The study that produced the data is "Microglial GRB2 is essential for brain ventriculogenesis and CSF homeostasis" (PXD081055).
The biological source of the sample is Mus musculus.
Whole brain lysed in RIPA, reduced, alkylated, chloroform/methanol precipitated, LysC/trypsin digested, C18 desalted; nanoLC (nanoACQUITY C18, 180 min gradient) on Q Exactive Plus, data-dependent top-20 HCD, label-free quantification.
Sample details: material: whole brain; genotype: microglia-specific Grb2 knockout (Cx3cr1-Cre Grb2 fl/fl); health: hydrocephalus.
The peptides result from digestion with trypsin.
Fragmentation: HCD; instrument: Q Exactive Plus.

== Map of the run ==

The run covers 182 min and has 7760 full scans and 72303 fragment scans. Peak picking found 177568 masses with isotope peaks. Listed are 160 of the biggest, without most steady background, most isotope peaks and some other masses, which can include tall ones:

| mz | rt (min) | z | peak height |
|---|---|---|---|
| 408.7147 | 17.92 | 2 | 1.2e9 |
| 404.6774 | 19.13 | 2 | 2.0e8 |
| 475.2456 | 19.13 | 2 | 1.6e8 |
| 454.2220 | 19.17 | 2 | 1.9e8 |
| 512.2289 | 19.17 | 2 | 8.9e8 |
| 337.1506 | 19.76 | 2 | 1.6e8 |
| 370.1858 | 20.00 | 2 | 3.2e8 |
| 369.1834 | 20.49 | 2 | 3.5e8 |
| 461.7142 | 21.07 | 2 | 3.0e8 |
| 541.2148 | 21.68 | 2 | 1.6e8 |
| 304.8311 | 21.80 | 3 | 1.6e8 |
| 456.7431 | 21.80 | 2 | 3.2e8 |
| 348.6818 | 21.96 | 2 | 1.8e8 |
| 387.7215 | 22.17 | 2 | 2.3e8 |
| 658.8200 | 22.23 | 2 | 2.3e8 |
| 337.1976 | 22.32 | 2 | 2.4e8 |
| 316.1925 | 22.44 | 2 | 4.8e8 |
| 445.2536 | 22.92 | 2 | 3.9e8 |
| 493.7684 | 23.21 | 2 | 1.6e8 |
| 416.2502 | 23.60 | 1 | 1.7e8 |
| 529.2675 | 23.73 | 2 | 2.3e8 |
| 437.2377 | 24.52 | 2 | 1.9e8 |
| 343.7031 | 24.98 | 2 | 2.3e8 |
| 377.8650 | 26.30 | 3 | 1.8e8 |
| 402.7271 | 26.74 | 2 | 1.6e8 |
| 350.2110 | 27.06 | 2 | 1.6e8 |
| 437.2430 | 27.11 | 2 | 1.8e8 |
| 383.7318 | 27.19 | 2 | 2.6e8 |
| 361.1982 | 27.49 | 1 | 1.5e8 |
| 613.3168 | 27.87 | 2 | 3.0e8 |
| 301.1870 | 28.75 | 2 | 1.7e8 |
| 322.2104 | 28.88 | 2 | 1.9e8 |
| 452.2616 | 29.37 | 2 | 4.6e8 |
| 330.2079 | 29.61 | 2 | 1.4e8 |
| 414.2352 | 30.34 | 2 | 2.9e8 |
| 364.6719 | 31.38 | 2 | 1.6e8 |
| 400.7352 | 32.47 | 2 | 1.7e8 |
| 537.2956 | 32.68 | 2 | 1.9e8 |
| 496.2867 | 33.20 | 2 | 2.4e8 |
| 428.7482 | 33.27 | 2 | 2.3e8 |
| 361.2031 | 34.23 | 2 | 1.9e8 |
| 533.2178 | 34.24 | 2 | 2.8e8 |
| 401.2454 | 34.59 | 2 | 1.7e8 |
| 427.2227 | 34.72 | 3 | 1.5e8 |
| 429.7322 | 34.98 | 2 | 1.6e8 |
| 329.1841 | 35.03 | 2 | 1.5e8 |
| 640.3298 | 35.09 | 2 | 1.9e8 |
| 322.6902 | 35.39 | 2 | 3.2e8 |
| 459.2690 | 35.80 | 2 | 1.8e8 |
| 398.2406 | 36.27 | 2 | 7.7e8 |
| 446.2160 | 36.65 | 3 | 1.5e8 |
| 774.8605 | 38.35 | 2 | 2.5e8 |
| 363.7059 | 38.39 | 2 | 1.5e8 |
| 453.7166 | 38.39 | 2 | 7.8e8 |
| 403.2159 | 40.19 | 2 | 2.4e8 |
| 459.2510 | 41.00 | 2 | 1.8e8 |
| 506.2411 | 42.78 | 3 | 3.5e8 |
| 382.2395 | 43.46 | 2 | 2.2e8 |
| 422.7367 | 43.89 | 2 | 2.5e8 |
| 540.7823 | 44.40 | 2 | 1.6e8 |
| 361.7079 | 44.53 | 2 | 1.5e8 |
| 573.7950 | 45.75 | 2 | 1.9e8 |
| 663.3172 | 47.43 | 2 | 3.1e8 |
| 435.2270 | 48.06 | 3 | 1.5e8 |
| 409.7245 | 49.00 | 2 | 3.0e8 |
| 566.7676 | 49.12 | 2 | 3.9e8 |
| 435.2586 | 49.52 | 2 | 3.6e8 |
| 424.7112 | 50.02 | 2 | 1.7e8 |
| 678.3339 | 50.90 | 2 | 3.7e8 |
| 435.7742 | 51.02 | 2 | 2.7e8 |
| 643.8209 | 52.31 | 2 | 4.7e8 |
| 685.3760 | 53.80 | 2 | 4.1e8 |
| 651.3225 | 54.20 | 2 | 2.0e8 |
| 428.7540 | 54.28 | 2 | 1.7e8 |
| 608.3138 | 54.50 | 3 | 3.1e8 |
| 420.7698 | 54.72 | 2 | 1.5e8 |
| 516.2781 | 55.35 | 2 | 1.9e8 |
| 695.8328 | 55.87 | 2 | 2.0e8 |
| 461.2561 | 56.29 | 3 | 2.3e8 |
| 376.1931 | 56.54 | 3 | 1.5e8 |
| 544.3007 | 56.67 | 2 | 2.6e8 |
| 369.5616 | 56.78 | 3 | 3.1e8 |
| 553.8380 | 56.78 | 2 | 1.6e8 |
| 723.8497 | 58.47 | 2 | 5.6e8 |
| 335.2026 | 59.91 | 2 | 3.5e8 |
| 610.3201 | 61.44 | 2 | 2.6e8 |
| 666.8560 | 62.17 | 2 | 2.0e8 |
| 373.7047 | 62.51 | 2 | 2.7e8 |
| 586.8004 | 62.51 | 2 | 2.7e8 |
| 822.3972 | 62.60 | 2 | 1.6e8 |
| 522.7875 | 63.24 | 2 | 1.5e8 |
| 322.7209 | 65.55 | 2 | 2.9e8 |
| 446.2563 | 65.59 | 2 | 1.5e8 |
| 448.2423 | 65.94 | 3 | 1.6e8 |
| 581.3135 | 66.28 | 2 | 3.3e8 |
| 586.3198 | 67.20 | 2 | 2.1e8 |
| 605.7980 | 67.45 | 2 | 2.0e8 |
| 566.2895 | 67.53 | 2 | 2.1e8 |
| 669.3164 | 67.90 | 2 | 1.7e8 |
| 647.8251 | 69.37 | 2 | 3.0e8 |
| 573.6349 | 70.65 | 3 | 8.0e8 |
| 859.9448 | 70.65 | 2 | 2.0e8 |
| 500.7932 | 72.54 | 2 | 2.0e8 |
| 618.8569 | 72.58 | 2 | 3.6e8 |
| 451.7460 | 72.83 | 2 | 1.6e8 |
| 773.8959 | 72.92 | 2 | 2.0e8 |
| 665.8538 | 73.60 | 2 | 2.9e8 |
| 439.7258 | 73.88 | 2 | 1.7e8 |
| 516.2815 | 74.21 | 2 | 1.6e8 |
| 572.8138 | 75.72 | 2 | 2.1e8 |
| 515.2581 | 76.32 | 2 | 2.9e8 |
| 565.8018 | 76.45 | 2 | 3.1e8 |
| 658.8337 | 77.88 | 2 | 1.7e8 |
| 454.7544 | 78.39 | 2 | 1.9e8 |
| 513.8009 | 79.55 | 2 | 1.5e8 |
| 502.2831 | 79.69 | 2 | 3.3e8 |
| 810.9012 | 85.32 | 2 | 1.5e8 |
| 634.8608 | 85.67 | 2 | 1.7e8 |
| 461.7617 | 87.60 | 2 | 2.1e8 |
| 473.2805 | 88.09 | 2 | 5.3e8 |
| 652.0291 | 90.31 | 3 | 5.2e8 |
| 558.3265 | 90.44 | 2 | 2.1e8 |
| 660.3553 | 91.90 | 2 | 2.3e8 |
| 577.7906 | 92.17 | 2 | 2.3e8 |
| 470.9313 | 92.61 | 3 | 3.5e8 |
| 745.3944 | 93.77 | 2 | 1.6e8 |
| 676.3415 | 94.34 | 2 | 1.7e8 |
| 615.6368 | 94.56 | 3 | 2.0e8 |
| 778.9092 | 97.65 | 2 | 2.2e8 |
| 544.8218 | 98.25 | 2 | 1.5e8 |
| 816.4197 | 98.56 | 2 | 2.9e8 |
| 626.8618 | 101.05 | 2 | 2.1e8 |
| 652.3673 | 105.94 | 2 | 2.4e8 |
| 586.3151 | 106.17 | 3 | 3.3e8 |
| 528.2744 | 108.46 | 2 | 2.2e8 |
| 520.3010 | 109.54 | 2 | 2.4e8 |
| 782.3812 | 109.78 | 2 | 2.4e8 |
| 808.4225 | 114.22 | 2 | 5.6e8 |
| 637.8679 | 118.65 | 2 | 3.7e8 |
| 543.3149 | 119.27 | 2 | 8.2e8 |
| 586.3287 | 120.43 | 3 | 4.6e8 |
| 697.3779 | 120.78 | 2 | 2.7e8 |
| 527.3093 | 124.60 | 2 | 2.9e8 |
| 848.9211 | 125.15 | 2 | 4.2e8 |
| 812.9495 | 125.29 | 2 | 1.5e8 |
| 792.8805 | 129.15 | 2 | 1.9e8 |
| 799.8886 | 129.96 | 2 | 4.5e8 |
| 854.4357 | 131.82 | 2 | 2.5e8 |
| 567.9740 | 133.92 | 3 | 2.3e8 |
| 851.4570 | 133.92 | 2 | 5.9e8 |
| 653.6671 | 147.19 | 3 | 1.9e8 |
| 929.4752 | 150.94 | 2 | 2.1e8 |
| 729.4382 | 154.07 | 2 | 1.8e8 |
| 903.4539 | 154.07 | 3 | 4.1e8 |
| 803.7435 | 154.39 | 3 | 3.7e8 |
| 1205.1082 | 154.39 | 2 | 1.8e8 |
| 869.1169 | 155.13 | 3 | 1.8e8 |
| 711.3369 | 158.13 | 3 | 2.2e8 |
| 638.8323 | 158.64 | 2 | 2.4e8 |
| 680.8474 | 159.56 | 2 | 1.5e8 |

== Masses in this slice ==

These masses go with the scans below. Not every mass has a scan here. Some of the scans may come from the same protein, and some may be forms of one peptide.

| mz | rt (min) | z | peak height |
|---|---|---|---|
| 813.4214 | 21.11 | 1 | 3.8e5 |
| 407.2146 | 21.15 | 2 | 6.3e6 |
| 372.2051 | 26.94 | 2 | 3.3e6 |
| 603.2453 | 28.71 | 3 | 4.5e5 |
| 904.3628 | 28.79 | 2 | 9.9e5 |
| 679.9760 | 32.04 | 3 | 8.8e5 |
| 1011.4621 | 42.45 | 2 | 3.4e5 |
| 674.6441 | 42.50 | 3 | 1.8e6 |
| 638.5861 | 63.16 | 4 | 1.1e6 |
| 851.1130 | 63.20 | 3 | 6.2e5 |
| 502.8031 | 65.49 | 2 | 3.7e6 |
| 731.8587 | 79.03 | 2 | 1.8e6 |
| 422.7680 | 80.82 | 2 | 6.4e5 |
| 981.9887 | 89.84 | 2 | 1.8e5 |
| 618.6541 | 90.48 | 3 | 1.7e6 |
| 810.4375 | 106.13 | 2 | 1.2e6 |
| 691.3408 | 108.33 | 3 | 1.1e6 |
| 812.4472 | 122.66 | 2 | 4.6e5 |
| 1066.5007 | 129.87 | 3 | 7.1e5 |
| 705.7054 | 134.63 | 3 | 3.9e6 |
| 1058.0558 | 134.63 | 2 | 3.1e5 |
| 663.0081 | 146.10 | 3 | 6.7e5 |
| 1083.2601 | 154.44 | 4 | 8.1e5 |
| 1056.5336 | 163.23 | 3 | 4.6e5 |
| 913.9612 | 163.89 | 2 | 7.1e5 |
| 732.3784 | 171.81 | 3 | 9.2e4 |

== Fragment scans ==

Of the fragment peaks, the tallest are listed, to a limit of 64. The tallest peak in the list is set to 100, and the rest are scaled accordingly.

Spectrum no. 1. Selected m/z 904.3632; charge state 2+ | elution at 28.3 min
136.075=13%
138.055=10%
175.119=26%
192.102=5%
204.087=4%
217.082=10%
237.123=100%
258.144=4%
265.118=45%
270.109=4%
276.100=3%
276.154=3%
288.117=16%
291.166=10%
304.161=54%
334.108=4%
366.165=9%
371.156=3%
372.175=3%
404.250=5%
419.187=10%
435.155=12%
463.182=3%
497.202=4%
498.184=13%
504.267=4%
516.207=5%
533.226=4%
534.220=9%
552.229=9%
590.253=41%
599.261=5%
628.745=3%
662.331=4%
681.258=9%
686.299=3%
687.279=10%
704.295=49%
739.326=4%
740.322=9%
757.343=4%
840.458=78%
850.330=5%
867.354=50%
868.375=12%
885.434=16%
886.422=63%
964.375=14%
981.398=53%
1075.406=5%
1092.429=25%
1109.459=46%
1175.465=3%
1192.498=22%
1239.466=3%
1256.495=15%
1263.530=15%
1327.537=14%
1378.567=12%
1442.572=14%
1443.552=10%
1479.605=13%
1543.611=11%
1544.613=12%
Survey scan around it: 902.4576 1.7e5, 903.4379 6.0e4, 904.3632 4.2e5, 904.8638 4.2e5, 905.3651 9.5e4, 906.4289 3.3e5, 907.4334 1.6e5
Top candidate: TYTDAM(ox)QNYNGNDER, probability 99%
Peaks accounted for:
- y1, 175.119
- y2, 304.161
- y3, 419.187
- y4, 533.226
- y5, 590.253
- y6, 704.295
- y7, 867.354
- y8, 981.398
- y9, 1109.459
- y10, 1256.495
- y10²⁺, 628.745
- y11, 1327.537
- y12, 1442.572
- y13, 1543.611
- b2, 265.118
- b3, 366.165
- b5, 552.229
- y4-NH3, 516.207
- y6-NH3, 687.279
- y7-NH3, 850.330
- y8-NH3, 964.375
- y9-NH3, 1092.429
- y10-CH4SO, 1192.498
- y10-NH3, 1239.466
- y11-CH4SO, 1263.530
- y12-CH4SO, 1378.567
- y13-CH4SO, 1479.605
- b4-H2O, 463.182
- b5-H2O, 534.220
- b6-H2O, 681.258
- a2, 237.123
- int TD, 217.082
- int TDA-H2O, 270.109
- int M(ox)Q, 276.100
- int TDA, 288.117
- int DAM(ox), 334.108
- int TDAM(ox), 435.155
- Y immonium, 136.075
- y13+i, 1544.613

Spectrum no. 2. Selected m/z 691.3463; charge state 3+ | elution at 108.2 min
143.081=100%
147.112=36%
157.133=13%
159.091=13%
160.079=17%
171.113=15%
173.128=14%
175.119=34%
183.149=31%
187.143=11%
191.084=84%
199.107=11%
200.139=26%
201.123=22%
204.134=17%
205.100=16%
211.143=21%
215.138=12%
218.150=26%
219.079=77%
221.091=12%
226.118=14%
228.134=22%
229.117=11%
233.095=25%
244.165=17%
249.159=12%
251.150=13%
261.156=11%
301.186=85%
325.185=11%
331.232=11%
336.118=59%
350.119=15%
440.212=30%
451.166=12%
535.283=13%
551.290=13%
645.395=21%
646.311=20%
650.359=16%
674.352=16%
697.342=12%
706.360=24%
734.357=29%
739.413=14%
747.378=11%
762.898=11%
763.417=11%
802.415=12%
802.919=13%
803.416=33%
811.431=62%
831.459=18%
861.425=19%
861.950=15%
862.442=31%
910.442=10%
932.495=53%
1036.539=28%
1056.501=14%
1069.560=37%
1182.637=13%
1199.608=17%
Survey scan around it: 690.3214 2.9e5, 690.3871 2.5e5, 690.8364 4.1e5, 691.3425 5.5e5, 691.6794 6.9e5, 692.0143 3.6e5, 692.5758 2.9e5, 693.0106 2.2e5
Top candidate: SMMTPINDLHTADSLNLAK, probability 99%
Peaks accounted for:
- y1, 147.112
- y2, 218.150
- y3, 331.232
- y6, 645.395
- y8, 831.459
- y9, 932.495
- y10, 1069.560
- y10²⁺, 535.283
- y11, 1182.637
- y13²⁺, 706.360
- y14²⁺, 762.898
- y15²⁺, 811.431
- y16²⁺, 861.950
- b2, 219.079
- b3, 350.119
- b4, 451.166
- y2-H2O, 200.139
- y2-NH3, 201.123
- y15-H2O²⁺, 802.415
- y15-NH3²⁺, 802.919
- a2, 191.084
- int PIN, 325.185
- int PIND, 440.212

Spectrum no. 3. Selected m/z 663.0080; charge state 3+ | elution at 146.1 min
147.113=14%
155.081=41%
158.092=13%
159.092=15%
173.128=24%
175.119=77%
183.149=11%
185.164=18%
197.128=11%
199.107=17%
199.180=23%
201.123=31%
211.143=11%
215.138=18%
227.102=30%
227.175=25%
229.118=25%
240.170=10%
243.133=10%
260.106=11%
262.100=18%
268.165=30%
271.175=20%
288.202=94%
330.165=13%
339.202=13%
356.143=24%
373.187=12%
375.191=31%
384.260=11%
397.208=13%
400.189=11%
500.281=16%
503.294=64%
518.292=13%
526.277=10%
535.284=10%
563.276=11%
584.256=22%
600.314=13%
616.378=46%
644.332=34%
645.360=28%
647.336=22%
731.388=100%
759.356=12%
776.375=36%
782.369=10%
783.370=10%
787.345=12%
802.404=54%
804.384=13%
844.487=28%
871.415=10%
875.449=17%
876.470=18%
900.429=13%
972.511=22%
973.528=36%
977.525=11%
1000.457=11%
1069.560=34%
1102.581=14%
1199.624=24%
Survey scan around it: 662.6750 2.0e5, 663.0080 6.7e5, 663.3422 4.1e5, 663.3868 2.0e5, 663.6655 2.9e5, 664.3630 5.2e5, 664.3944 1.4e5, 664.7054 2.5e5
Top candidate: LDVSIEMPEELDISQLR, probability 99%
Peaks accounted for:
- y1, 175.119
- y2, 288.202
- y4, 503.294
- y5, 616.378
- y7, 844.487
- y8, 973.528
- y9, 1102.581
- y10, 1199.624
- y10²⁺, 600.314
- b2, 229.118
- y1-NH3, 158.092
- y2-NH3, 271.175
- b4-H2O, 397.208
- a2, 201.123
- int SIE, 330.165
- int PEE, 356.143
- int PEELD, 584.256
Further peaks fit a co-eluting peptide: VAGTGEGGLEELVEELNSGK, charge 3, m/z 663.33; its peaks: y1 147.113, y5 518.292, y6 647.336, y7 776.375, b10 871.415, y8 875.449, b11 1000.457

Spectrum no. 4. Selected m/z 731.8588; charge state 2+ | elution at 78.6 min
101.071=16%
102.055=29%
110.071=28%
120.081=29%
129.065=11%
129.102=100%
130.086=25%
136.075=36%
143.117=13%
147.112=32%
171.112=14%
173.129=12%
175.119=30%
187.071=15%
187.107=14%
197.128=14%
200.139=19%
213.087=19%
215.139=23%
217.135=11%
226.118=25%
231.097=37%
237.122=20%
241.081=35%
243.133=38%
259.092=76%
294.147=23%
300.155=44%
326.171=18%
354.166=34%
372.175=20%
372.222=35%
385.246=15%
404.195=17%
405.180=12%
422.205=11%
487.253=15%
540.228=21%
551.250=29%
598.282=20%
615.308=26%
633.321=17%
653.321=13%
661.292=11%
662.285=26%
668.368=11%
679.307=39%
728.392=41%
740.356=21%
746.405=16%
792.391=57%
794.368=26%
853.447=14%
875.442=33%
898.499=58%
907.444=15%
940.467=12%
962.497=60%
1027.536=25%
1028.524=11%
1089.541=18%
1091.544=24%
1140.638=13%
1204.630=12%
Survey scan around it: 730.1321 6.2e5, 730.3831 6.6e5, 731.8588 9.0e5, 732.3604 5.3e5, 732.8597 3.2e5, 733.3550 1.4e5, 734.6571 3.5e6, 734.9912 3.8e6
Top candidate: EELEGLIQEQM(ox)K, probability 99%
Peaks accounted for:
- y1, 147.112
- y2, 294.147
- y3, 422.205
- y4, 551.250
- y5, 679.307
- y6, 792.391
- y8, 962.497
- y9, 1091.544
- y10, 1204.630
- b2, 259.092
- b3, 372.175
- y1-H2O, 129.102
- y1-NH3, 130.086
- y3-H2O, 404.195
- y3-NH3, 405.180
- y4-CH4SO, 487.253
- y5-CH4SO, 615.308
- y5-H2O, 661.292
- y5-NH3, 662.285
- y6-CH4SO, 728.392
- y8-CH4SO, 898.499
- y9-CH4SO, 1027.536
- b2-H2O, 241.081
- b3-H2O, 354.166
- b5-H2O, 540.228
- b6-H2O, 653.321
- a1, 102.055
- a2, 231.097
- int LEG, 300.155
- Q immonium, 101.071

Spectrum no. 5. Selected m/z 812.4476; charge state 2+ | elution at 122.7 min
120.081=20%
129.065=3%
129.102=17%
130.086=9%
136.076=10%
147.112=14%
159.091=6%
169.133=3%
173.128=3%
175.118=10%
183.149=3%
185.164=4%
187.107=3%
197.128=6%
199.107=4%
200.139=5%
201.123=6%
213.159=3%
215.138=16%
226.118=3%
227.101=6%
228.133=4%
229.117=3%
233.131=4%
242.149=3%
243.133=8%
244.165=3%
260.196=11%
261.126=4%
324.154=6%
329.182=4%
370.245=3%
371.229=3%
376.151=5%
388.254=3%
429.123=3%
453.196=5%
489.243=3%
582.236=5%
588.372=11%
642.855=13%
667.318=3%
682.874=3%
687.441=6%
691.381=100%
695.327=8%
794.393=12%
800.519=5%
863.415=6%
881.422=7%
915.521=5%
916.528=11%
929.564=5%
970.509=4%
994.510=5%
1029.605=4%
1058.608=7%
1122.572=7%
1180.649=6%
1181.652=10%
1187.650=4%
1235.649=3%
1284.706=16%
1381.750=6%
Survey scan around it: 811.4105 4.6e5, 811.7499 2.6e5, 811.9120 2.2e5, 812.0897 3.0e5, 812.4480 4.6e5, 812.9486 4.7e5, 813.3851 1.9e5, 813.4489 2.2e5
Top candidate: ELPPEEELVSLQLK, probability 99%
Peaks accounted for:
- y1, 147.112
- y2, 260.196
- y3, 388.254
- y5, 588.372
- y6, 687.441
- y7, 800.519
- y8, 929.564
- y9, 1058.608
- y10, 1187.650
- y11, 1284.706
- y11²⁺, 642.855
- y12, 1381.750
- y12²⁺, 691.381
- b2, 243.133
- b6, 695.327
- y1-H2O, 129.102
- y1-NH3, 130.086
- y3-H2O, 370.245
- y3-NH3, 371.229
- y12-NH3²⁺, 682.874
- a2, 215.138
- int SL-CO, 173.128
- int LV-CO, 185.164
- int VS, 187.107
- int PE-CO, 199.107
- int SL, 201.123
- int LV, 213.159
- int PE, 227.101
- int LQ, 242.149
- int PPE, 324.154
- int SLQ, 329.182
- int PPEE, 453.196
- int PPEEE, 582.236

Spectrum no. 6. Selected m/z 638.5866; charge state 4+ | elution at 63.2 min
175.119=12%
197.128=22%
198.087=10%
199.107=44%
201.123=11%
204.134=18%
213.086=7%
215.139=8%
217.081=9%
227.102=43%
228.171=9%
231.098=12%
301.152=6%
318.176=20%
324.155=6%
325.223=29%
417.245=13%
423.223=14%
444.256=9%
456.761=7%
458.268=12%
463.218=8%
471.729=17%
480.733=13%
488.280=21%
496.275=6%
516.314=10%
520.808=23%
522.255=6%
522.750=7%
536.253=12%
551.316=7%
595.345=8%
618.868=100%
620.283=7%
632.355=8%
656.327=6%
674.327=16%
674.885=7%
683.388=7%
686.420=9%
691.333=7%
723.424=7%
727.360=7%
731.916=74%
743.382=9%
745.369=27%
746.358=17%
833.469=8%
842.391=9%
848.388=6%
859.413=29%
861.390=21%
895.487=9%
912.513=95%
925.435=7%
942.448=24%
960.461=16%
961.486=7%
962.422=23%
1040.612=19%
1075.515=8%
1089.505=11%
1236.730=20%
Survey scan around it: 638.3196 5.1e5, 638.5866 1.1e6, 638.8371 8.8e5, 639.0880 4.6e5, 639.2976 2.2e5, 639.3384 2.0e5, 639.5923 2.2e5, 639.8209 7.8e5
Top candidate: KTEVSEANTEPEPVKPEGLVVNGK, probability 99%
Peaks accounted for:
- y2, 204.134
- y3, 318.176
- y4, 417.245
- y5, 516.314
- y7, 686.420
- y9, 912.513
- y9²⁺, 456.761
- y10, 1040.612
- y10²⁺, 520.808
- y12, 1236.730
- y12²⁺, 618.868
- y13²⁺, 683.388
- y14²⁺, 731.916
- y14³⁺, 488.280
- b6, 674.327
- b7, 745.369
- b8, 859.413
- b9, 960.461
- b9²⁺, 480.733
- b10, 1089.505
- y3-NH3, 301.152
- y9-NH3, 895.487
- b6-H2O, 656.327
- b7-H2O, 727.360
- b8-NH3, 842.391
- b9-H2O, 942.448
- b9-H2O²⁺, 471.729
- b10-H2O²⁺, 536.253
- int PV, 197.128
- int EP-CO, 199.107
- int TE-H2O, 213.086
- int SE, 217.081
- int EP, 227.102
- int VK, 228.171
- int TE, 231.098
- int PEP, 324.155
- int PVK, 325.223
- int PEPV, 423.223
- int PEGLV, 496.275
- int PEPVK, 551.316
- int PEGLVV, 595.345

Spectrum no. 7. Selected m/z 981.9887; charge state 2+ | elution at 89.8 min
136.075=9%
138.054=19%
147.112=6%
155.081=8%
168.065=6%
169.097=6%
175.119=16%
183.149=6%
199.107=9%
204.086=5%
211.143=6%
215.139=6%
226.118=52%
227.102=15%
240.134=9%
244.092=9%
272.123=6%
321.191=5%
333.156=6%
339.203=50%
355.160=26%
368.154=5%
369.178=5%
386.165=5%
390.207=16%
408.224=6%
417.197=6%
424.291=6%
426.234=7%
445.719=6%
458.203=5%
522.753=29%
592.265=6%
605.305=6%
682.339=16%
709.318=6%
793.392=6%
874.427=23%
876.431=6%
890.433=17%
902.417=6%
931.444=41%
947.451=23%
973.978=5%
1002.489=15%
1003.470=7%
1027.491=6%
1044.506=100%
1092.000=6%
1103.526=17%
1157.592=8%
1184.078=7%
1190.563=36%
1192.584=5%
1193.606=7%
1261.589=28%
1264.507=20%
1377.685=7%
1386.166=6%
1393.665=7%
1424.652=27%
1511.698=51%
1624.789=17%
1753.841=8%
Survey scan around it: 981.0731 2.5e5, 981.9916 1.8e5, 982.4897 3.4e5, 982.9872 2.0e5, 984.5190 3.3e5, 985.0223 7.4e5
Top candidate: IPQISYASTAPELSDNTR, probability 99%
Peaks accounted for:
- y1, 175.119
- y3, 390.207
- y5, 592.265
- y8, 931.444
- y9, 1002.489
- y10, 1103.526
- y11, 1190.563
- y12, 1261.589
- y13, 1424.652
- y14, 1511.698
- y15, 1624.789
- b2, 211.143
- b3, 339.203
- b3-H2O, 321.191
- a2, 183.149
- int PQIS, 426.234
- Y immonium, 136.075

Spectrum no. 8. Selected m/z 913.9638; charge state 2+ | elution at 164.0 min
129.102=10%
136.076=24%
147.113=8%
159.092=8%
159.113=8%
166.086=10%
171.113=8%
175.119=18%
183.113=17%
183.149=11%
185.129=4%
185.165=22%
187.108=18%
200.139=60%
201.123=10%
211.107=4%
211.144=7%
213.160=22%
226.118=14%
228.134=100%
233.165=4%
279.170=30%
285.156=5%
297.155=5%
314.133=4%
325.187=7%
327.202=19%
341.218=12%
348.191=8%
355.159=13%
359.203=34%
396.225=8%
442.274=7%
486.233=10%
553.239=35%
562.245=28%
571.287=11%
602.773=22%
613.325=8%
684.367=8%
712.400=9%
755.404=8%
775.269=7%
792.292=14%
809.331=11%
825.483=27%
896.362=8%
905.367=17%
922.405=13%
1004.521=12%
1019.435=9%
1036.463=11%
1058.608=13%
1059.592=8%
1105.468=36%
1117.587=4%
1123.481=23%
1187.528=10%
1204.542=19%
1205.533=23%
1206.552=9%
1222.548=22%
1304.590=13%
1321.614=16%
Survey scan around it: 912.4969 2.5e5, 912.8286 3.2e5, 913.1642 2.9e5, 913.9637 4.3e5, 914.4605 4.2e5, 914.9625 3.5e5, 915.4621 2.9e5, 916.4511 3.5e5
Top candidate: NLGNSC(cam)YLNSVVQVLF, probability 99%
Peaks accounted for:
- y1, 166.086
- y2, 279.170
- b2, 228.134
- b3, 285.156
- b5, 486.233
- b7, 809.331
- b8, 922.405
- b9, 1036.463
- b10, 1123.481
- b11, 1222.548
- b12, 1321.614
- b2-NH3, 211.107
- b7-NH3, 792.292
- b8-NH3, 905.367
- b9-NH3, 1019.435
- b10-H2O, 1105.468
- b11-H2O, 1204.542
- b11-NH3, 1205.533
- b12-NH3, 1304.590
- a2, 200.139
- int SV-CO, 159.113
- int LG, 171.113
- int VL-CO, 185.165
- int SV, 187.108
- int VL, 213.160
- int VVQ, 327.202
- int QVL, 341.218
- Y immonium, 136.076

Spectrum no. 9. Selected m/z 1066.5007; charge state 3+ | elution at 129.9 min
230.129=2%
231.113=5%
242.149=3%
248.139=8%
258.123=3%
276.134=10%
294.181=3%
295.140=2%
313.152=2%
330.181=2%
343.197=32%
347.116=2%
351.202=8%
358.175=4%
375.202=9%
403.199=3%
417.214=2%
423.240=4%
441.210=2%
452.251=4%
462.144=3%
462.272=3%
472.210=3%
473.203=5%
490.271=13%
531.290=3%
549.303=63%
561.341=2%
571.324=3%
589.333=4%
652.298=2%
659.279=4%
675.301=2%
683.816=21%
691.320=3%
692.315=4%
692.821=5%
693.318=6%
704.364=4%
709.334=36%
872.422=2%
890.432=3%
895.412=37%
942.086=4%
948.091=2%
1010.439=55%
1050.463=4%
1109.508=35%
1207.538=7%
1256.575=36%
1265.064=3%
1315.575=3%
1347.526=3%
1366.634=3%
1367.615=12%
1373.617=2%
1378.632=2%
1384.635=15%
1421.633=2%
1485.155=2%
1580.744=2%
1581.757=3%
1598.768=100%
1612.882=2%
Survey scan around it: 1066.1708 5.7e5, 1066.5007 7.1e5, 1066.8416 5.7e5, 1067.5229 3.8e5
Top candidate: not identified

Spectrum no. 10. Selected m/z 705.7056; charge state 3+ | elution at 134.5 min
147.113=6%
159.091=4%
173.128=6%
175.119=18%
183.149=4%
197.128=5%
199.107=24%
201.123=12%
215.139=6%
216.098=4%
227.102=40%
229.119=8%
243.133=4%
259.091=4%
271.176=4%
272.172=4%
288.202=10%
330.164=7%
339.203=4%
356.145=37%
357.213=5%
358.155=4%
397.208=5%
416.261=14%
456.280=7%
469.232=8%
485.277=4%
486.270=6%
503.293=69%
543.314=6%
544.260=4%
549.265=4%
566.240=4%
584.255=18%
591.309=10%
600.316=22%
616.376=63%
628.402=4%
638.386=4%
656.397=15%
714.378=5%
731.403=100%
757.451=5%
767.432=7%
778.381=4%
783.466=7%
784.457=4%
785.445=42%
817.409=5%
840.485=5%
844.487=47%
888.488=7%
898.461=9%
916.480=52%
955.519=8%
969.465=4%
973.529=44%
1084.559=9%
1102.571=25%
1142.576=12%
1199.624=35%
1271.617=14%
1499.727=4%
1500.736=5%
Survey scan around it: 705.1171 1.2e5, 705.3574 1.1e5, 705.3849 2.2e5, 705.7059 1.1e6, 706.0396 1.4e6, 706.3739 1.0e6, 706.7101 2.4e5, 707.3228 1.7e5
Compared with scan 3, the neutral mass is about 128.09 Da heavier. Shared peaks include scan 3's y2, y4, y5, y7, y8, y9, y10 and y10²⁺. Moved by the same mass: scan 3's b2 to 357.213 (b3 here).
Top candidate: KLDVSIEMPEELDISQLR, probability 99%
Peaks accounted for:
- y1, 175.119
- y2, 288.202
- y3, 416.261
- y4, 503.293
- y5, 616.376
- y6, 731.403
- y7, 844.487
- y8, 973.529
- y9, 1102.571
- y10, 1199.624
- y10²⁺, 600.316
- b3, 357.213
- b4, 456.280
- b5, 543.314
- b6, 656.397
- b7, 785.445
- b8, 916.480
- b10, 1142.576
- b11, 1271.617
- b13, 1499.727
- y2-NH3, 271.176
- y4-H2O, 485.277
- y4-NH3, 486.270
- y6-NH3, 714.378
- y8-H2O, 955.519
- y9-H2O, 1084.559
- y10-H2O²⁺, 591.309
- y13-NH3²⁺, 778.381
- b3-H2O, 339.203
- b6-H2O, 638.386
- b7-H2O, 767.432
- b8-H2O, 898.461
- a6, 628.402
- a8, 888.488
- int SI-CO, 173.128
- int PE-CO, 199.107
- int SI, 201.123
- int IE-CO, 215.139
- int SQ, 216.098
- int PE, 227.102
- int LD, 229.119
- int IE, 243.133
- int EE, 259.091
- int SIE, 330.164
- int PEE, 356.145
- int PEEL, 469.232
- int PEELD, 584.255
- b13+i, 1500.736

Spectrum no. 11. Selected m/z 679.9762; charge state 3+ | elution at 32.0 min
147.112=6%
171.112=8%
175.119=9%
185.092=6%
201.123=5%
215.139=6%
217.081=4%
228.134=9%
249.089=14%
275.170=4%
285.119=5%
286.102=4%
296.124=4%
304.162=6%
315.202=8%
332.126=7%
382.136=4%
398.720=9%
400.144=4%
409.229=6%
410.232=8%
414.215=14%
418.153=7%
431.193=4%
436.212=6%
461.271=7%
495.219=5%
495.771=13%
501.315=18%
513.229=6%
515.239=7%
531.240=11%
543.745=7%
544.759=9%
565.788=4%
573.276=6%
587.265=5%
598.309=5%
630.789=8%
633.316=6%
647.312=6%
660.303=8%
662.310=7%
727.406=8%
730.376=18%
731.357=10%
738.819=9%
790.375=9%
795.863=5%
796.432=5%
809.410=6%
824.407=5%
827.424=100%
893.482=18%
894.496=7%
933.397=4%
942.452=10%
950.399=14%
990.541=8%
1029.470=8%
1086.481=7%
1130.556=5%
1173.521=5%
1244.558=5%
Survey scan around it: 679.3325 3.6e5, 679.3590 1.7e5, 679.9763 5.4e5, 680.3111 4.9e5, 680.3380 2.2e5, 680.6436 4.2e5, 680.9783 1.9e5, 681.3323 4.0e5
Top candidate: M(ox)TTVLSESSGPSNASHSSSR, probability 99%
Peaks accounted for:
- y1, 175.119
- y4, 436.212
- y5, 573.276
- y6, 660.303
- y7, 731.357
- y10, 1029.470
- y10²⁺, 515.239
- y11, 1086.481
- y11²⁺, 543.745
- y12, 1173.521
- y12²⁺, 587.265
- y13²⁺, 630.789
- y15²⁺, 738.819
- b2, 249.089
- b2-CH4SO, 185.092
- b3-H2O, 332.126
- b4-H2O, 431.193

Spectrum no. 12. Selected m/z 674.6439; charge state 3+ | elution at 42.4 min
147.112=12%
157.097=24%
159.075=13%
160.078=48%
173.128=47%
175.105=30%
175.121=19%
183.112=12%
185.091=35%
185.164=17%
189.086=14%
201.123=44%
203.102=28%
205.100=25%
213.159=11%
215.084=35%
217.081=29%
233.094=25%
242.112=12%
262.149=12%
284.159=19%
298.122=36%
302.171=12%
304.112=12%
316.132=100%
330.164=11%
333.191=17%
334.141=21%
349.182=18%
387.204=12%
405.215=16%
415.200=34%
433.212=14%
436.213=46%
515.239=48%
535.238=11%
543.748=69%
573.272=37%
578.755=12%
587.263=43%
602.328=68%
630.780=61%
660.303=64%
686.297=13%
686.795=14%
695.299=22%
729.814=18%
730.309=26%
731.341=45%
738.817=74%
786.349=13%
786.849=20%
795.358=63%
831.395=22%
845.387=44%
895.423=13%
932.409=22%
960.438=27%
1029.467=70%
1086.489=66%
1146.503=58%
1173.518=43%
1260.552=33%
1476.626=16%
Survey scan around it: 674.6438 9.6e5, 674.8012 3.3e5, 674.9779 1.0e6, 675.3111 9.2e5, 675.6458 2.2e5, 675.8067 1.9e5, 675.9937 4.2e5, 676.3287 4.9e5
Compared with scan 11, the neutral mass is about 16.00 Da lighter. Shared peaks include scan 11's y10, y10²⁺, y11, y11²⁺, y12, y12²⁺, y13²⁺ and y15²⁺. Shifted by that mass: scan 11's b2 to 233.094.
Top candidate: MTTVLSESSGPSNASHSSSR, probability 99%
Peaks accounted for:
- y1, 175.121
- y2, 262.149
- y3, 349.182
- y4, 436.213
- y5, 573.272
- y6, 660.303
- y7, 731.341
- y8, 845.387
- y9, 932.409
- y10, 1029.467
- y10²⁺, 515.239
- y11, 1086.489
- y11²⁺, 543.748
- y12, 1173.518
- y12²⁺, 587.263
- y13, 1260.552
- y13²⁺, 630.780
- y14²⁺, 695.299
- y15, 1476.626
- y15²⁺, 738.817
- y16²⁺, 795.358
- y18²⁺, 895.423
- b2, 233.094
- b3, 334.141
- b4, 433.212
- y11-NH3²⁺, 535.238
- y12-NH3²⁺, 578.755
- y14-H2O²⁺, 686.297
- y15-H2O²⁺, 729.814
- y15-NH3²⁺, 730.309
- y16-H2O²⁺, 786.349
- y16-NH3²⁺, 786.849
- b2-H2O, 215.084
- b3-H2O, 316.132
- b4-H2O, 415.200
- b8-H2O, 831.395
- a2, 205.100
- a4, 405.215
- int PS-CO, 157.097
- int AS, 159.075
- int TV-CO, 173.128
- int TT-CO, 175.105
- int TV-H2O, 183.112
- int PS, 185.091
- int VL-CO, 185.164
- int SE-CO, 189.086
- int TV, 201.123
- int TT, 203.102
- int VL, 213.159
- int SE, 217.081
- int SGP, 242.112
- int TTV-H2O, 284.159
- int TTV, 302.171
- int SES, 304.112
- int LSE, 330.164
- y14-H2O²⁺+i, 686.795

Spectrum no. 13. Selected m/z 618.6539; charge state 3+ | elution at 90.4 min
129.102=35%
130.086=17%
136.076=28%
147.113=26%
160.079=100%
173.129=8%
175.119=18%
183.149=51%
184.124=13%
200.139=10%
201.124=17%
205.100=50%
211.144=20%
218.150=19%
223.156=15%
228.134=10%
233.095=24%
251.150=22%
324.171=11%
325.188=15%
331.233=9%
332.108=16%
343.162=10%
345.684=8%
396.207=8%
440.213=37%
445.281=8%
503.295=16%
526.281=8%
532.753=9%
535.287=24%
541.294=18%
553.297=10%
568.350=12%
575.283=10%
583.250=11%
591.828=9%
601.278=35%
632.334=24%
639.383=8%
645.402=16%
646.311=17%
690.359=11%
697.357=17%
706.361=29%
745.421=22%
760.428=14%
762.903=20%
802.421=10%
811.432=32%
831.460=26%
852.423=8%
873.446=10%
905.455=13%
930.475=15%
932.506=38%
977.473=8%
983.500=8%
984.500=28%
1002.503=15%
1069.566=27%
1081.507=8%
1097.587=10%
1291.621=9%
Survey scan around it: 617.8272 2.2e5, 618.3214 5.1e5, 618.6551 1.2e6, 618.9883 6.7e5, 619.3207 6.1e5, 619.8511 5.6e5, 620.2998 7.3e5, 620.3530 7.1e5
Against scan 2, the neutral mass is about 218.08 Da lighter. Recurring here: scan 2's y6, y8, y9, y10, y10²⁺, y13²⁺, y14²⁺ and y15²⁺. Shifted by that mass: that scan's b4 to 233.095 (b2 here).
Top candidate: MTPINDLHTADSLNLAK, probability 99%
Peaks accounted for:
- y1, 147.113
- y2, 218.150
- y3, 331.233
- y4, 445.281
- y6, 645.402
- y7, 760.428
- y8, 831.460
- y9, 932.506
- y10, 1069.566
- y10²⁺, 535.287
- y11²⁺, 591.828
- y13²⁺, 706.361
- y14²⁺, 762.903
- y15²⁺, 811.432
- y15³⁺, 541.294
- b2, 233.095
- y1-H2O, 129.102
- y1-NH3, 130.086
- y2-H2O, 200.139
- y2-NH3, 201.124
- y10-H2O²⁺, 526.281
- y13-H2O²⁺, 697.357
- y15-H2O²⁺, 802.421
- a2, 205.100
- int PIN, 325.188
- int IND, 343.162
- int PIND, 440.213
- int PINDL, 553.297
- int PINDLH, 690.359

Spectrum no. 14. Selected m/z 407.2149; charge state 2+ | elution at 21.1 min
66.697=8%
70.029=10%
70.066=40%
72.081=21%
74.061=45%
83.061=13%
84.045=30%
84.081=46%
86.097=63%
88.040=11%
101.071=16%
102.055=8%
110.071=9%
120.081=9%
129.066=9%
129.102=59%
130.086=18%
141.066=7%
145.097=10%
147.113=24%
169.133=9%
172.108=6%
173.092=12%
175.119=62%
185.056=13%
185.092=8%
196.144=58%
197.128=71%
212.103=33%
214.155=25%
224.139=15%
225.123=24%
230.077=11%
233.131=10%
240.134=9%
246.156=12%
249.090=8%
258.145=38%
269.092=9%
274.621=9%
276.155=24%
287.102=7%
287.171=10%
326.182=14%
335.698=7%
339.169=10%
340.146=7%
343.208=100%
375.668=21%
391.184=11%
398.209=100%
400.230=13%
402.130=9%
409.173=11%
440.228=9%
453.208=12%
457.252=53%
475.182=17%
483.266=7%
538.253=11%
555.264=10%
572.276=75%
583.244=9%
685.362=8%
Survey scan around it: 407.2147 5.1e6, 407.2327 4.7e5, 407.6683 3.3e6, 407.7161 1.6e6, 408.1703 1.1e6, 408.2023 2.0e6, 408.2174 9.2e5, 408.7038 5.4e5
Top candidate: QLDNPAR, probability 99%
Peaks accounted for:
- y1, 175.119
- y2, 246.156
- y3, 343.208
- y4, 457.252
- y5, 572.276
- y6, 685.362
- y3-NH3, 326.182
- y4-NH3, 440.228
- b2-H2O, 224.139
- b2-NH3, 225.123
- b3-H2O, 339.169
- b3-NH3, 340.146
- b4-H2O, 453.208
- a1, 101.071
- a2, 214.155
- parent-H2O²⁺, 398.209
- int NP, 212.103
- int DN, 230.077
- P immonium, 70.066
- Q-NH3 immonium, 84.045
- L/I immonium, 86.097
- D immonium, 88.040

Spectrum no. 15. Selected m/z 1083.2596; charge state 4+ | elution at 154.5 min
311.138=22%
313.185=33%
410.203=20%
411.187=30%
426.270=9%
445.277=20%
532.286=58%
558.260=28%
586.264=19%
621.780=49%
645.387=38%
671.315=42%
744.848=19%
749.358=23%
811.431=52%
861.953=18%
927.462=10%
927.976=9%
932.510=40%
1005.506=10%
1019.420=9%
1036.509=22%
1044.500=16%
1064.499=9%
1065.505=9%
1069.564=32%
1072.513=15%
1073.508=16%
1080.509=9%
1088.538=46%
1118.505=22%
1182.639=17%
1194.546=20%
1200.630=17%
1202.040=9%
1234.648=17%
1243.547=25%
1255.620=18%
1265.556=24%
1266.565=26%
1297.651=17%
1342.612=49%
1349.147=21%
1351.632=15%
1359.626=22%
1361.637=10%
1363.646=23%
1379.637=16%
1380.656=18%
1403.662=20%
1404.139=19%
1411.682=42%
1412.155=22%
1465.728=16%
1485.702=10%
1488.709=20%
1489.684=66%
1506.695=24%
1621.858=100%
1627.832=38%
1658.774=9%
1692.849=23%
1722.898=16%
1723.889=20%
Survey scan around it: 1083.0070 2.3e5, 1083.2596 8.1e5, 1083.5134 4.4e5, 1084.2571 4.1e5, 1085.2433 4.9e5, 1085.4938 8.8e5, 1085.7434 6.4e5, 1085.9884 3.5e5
Top candidate: QIADFMASTSHAVFPASSM(ox)NFSMMTPINDLHTADSLNLAK at M+2, probability 50%; else QIADFMASTSHAVFPASSMNFSM(ox)MTPINDLHTADSLNLAK at M+2, probability 25%; else QIADFMASTSHAVFPASSMNFSMM(ox)TPINDLHTADSLNLAK at M+2, probability 10%; else QIADFMASTSHAVFPASSMN(deam)FSM(ox)MTPINDLHTADSLNLAK at M+1, probability 10%
Fragments explained for the leading candidate:
- y4, 445.277
- y6, 645.387
- y9, 932.510
- y10, 1069.564
- y11, 1182.639
- y12, 1297.651
- y15, 1621.858
- y15²⁺, 811.431
- y16, 1722.898
- y16²⁺, 861.953
- y17²⁺, 927.462
- y19²⁺, 1036.509
- y26²⁺, 1411.682
- b3, 313.185
- b13, 1359.626
- b14, 1506.695
- b4-H2O, 410.203
- b4-NH3, 411.187
- b5-NH3, 558.260
- b11-H2O²⁺, 586.264
- b12-NH3, 1243.547
- b12-H2O²⁺, 621.780
- b13-NH3, 1342.612
- b13-H2O²⁺, 671.315
- b14-H2O, 1488.709
- b14-NH3, 1489.684
- b14-H2O²⁺, 744.848
- y16+i, 1723.889

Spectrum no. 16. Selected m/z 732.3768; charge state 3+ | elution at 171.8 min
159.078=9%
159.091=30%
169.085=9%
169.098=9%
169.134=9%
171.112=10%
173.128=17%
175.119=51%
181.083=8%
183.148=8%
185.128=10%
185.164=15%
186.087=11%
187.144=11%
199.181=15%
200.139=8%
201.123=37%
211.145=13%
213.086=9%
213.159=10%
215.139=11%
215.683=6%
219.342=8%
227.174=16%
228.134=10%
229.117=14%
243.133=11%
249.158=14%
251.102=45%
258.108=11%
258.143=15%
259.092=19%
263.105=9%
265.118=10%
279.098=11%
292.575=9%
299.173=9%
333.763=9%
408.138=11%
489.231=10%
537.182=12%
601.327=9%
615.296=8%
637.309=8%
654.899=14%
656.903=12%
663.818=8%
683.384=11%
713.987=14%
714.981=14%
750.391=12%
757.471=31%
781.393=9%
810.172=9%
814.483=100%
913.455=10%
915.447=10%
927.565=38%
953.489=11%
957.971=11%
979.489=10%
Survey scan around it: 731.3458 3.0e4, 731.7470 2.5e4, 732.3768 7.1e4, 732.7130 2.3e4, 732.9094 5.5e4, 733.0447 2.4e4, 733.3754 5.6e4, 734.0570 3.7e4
Top candidate: unidentified

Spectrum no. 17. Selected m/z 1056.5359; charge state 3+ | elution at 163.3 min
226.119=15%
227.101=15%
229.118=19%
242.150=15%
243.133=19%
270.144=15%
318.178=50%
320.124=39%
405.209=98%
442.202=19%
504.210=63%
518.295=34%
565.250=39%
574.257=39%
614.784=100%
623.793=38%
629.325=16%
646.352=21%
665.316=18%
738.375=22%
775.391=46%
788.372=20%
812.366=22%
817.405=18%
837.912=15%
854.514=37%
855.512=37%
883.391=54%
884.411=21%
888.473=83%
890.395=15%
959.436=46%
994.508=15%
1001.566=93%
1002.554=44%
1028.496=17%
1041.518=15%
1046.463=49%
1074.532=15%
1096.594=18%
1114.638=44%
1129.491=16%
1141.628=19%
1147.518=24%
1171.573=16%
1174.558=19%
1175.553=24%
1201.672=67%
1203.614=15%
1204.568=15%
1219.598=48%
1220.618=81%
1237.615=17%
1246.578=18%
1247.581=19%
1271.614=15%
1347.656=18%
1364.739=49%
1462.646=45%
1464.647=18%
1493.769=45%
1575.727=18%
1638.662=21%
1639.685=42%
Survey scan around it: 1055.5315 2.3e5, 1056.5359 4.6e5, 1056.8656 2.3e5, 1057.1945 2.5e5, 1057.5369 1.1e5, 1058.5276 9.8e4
Top candidate: VGEM(ox)APPNAYTVTDLVEYSIIIEQLSNGK, probability 99%
Peaks accounted for:
- y3, 318.178
- y4, 405.209
- y5, 518.295
- y6, 646.352
- y7, 775.391
- y8, 888.473
- y9, 1001.566
- y10, 1114.638
- y11, 1201.672
- y12, 1364.739
- y13, 1493.769
- b5, 504.210
- b8, 812.366
- b9, 883.391
- b10, 1046.463
- b11, 1147.518
- b12, 1246.578
- b14, 1462.646
- b15, 1575.727
- y6-NH3, 629.325
- b11-H2O, 1129.491
- int DL, 229.118
- int QL, 242.150
- int IE, 243.133
- b12+i, 1247.581

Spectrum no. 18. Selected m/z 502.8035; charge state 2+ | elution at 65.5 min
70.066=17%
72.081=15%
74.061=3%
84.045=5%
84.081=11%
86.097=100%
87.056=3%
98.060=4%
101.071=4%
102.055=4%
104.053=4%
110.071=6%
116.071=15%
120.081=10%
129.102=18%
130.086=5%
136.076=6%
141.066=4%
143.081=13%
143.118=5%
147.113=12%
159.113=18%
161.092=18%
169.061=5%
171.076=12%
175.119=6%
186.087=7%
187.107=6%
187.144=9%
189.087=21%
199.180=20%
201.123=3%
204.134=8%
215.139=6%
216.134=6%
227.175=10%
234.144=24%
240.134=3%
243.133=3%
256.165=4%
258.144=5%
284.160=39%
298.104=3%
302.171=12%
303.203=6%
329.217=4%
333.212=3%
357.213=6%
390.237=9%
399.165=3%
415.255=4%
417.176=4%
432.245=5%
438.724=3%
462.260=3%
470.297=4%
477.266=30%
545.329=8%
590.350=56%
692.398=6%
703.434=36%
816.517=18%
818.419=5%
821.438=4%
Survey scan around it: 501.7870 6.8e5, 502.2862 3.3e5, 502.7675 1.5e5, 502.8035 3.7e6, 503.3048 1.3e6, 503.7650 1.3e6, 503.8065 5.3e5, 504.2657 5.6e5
Top candidate: STLIISGVSK, probability 99%
Peaks accounted for:
- y1, 147.113
- y2, 234.144
- y3, 333.212
- y4, 390.237
- y5, 477.266
- y6, 590.350
- y7, 703.434
- y8, 816.517
- b2, 189.087
- b3, 302.171
- b4, 415.255
- y1-H2O, 129.102
- y1-NH3, 130.086
- y2-H2O, 216.134
- b2-H2O, 171.076
- b3-H2O, 284.160
- a2, 161.092
- int VS-CO, 159.113
- int VS, 187.107
- int TL-CO, 187.144
- int LI-CO, 199.180
- int IS, 201.123
- int TL, 215.139
- int LI, 227.175
- int ISG-H2O, 240.134
- int ISG, 258.144
- int ISGV, 357.213
- V immonium, 72.081
- T immonium, 74.061
- K-NH3 immonium, 84.081
- L/I immonium, 86.097
Further peaks fit a co-eluting peptide: ANEFLEVGK, charge 2, m/z 503.76; its peaks: b2 186.087, y2 204.134, y3 303.203, y4 432.245, y5 545.329, y6 692.398, y7 821.438

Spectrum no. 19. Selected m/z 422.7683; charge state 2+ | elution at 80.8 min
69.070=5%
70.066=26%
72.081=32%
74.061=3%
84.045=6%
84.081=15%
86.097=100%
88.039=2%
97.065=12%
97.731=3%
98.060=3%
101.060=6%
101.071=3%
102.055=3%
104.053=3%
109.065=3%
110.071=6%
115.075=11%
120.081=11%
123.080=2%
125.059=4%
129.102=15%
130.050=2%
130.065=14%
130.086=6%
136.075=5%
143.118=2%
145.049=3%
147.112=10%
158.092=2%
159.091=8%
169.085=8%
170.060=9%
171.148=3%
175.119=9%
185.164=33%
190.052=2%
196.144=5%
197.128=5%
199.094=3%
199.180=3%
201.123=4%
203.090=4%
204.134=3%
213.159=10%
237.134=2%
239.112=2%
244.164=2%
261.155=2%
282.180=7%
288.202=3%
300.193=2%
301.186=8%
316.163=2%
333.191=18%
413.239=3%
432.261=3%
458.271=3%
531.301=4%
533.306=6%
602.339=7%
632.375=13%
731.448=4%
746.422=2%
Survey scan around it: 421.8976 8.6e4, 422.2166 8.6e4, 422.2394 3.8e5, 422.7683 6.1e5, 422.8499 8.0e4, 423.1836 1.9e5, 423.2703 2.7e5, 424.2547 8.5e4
Top candidate: IVVTVWK, probability 99%
Peaks accounted for:
- y1, 147.112
- y2, 333.191
- y3, 432.261
- y4, 533.306
- y5, 632.375
- y6, 731.448
- b2, 213.159
- y1-H2O, 129.102
- y1-NH3, 130.086
- y2-NH3, 316.163
- a2, 185.164
- int VT, 201.123
- int VVT-H2O, 282.180
- int VVT, 300.193
- V immonium, 72.081
- T immonium, 74.061
- K-NH3 immonium, 84.081
- L/I immonium, 86.097
- W immonium, 159.091

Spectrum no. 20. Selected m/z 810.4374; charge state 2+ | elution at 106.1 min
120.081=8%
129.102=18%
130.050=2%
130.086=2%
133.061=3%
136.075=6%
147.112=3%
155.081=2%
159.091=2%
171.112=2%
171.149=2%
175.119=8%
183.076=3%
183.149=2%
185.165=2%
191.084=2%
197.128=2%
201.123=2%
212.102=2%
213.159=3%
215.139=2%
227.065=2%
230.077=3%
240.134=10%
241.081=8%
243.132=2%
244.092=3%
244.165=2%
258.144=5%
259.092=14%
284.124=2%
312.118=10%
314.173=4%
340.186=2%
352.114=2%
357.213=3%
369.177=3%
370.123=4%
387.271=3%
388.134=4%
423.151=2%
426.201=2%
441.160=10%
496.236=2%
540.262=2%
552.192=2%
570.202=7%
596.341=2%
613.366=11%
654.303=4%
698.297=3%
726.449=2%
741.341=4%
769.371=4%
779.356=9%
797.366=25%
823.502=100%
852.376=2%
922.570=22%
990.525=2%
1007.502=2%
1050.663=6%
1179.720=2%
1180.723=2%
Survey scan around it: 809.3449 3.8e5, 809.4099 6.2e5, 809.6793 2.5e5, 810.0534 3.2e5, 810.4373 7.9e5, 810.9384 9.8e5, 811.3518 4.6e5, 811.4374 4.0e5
Top candidate: (pyro)-QAEEEKVPLPELVR, probability 99%
Peaks accounted for:
- y1, 175.119
- y3, 387.271
- y5, 613.366
- y6, 726.449
- y7, 823.502
- y8, 922.570
- y9, 1050.663
- b2, 183.076
- b3, 312.118
- b4, 441.160
- b5, 570.202
- b6, 698.297
- b7, 797.366
- b9, 1007.502
- y5-NH3, 596.341
- b4-H2O, 423.151
- b5-H2O, 552.192
- b7-H2O, 779.356
- a2, 155.081
- a3, 284.124
- a7, 769.371
- int LV-CO, 185.165
- int VP, 197.128
- int LV, 213.159
- int EL-CO, 215.139
- int EK-H2O, 240.134
- int EE-H2O, 241.081
- int EL, 243.132
- int EK, 258.144
- int EE, 259.092
- int LPE, 340.186
- int EKV, 357.213
- int EEE-H2O, 370.123
- int EEE, 388.134
Further peaks fit a co-eluting peptide: MTVAHMWFDNQIHEADTTEDQSGTSFDK, charge 4, m/z 811.10; its peaks: y1 147.112, y4 496.236, b5 540.262, y6 654.303, y7 741.341

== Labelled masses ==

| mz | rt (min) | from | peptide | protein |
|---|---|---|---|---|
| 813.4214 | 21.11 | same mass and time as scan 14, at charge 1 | QLDNPAR | Usp5 |
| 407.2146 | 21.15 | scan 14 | QLDNPAR | Usp5 |
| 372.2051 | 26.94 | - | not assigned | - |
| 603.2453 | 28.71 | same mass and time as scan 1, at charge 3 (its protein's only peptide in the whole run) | TYTDAM(ox)QNYNGNDER | Tspan7 (rests on one peptide) |
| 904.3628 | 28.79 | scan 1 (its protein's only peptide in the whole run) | TYTDAM(ox)QNYNGNDER | Tspan7 (rests on one peptide) |
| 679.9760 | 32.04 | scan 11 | M(ox)TTVLSESSGPSNASHSSSR | C2cd2l |
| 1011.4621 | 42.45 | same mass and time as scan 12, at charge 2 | MTTVLSESSGPSNASHSSSR | C2cd2l |
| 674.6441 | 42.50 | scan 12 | MTTVLSESSGPSNASHSSSR | C2cd2l |
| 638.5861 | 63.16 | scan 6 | KTEVSEANTEPEPVKPEGLVVNGK | Add2 |
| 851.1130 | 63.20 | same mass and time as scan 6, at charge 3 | KTEVSEANTEPEPVKPEGLVVNGK | Add2 |
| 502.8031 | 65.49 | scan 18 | STLIISGVSK | C2cd2l |
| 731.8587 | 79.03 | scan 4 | EELEGLIQEQM(ox)K | Add2 |
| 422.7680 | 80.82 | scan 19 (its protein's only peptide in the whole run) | IVVTVWK | Trappc14 (rests on one peptide) |
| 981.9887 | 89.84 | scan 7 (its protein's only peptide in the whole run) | IPQISYASTAPELSDNTR | Grm8 (rests on one peptide) |
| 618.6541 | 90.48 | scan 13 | MTPINDLHTADSLNLAK | Add2 |
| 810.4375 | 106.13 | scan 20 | (pyro)-QAEEEKVPLPELVR | Usp5 |
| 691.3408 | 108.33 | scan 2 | SMMTPINDLHTADSLNLAK | Add2 |
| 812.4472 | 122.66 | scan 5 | ELPPEEELVSLQLK | Nlgn2 |
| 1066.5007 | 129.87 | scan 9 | not assigned | - |
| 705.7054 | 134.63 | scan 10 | KLDVSIEMPEELDISQLR | Usp5 |
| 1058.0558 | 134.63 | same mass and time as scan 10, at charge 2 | KLDVSIEMPEELDISQLR | Usp5 |
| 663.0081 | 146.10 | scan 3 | LDVSIEMPEELDISQLR | Usp5 |
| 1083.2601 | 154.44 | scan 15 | QIADFMASTSHAVFPASSM(ox)NFSMMTPINDLHTADSLNLAK at M+2 (modification uncertain) | Add2 |
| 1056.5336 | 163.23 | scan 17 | VGEM(ox)APPNAYTVTDLVEYSIIIEQLSNGK | Ddost |
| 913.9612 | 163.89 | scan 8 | NLGNSC(cam)YLNSVVQVLF | Usp5 |
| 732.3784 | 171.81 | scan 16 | not assigned | - |

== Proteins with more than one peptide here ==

- Scans 2, 4, 6, 13 and 15: 5 peptides of Beta-adducin (Add2, Q9QYB8). These scans cover residues 65-76, 89-128 and 628-651 of its 725 residues.
- Scans 3, 8, 10, 14 and 20: 5 peptides of Ubiquitin carboxyl-terminal hydrolase 5 (Usp5, P56399). These scans cover residues 185-191, 330-345, 511-524 and 586-603 of its 858 residues.
- Scans 11, 12 and 18: 2 peptides of Phospholipid transfer protein C2CD2L (C2cd2l, Q80X80). These scans cover residues 478-497 and 532-541 of its 706 residues.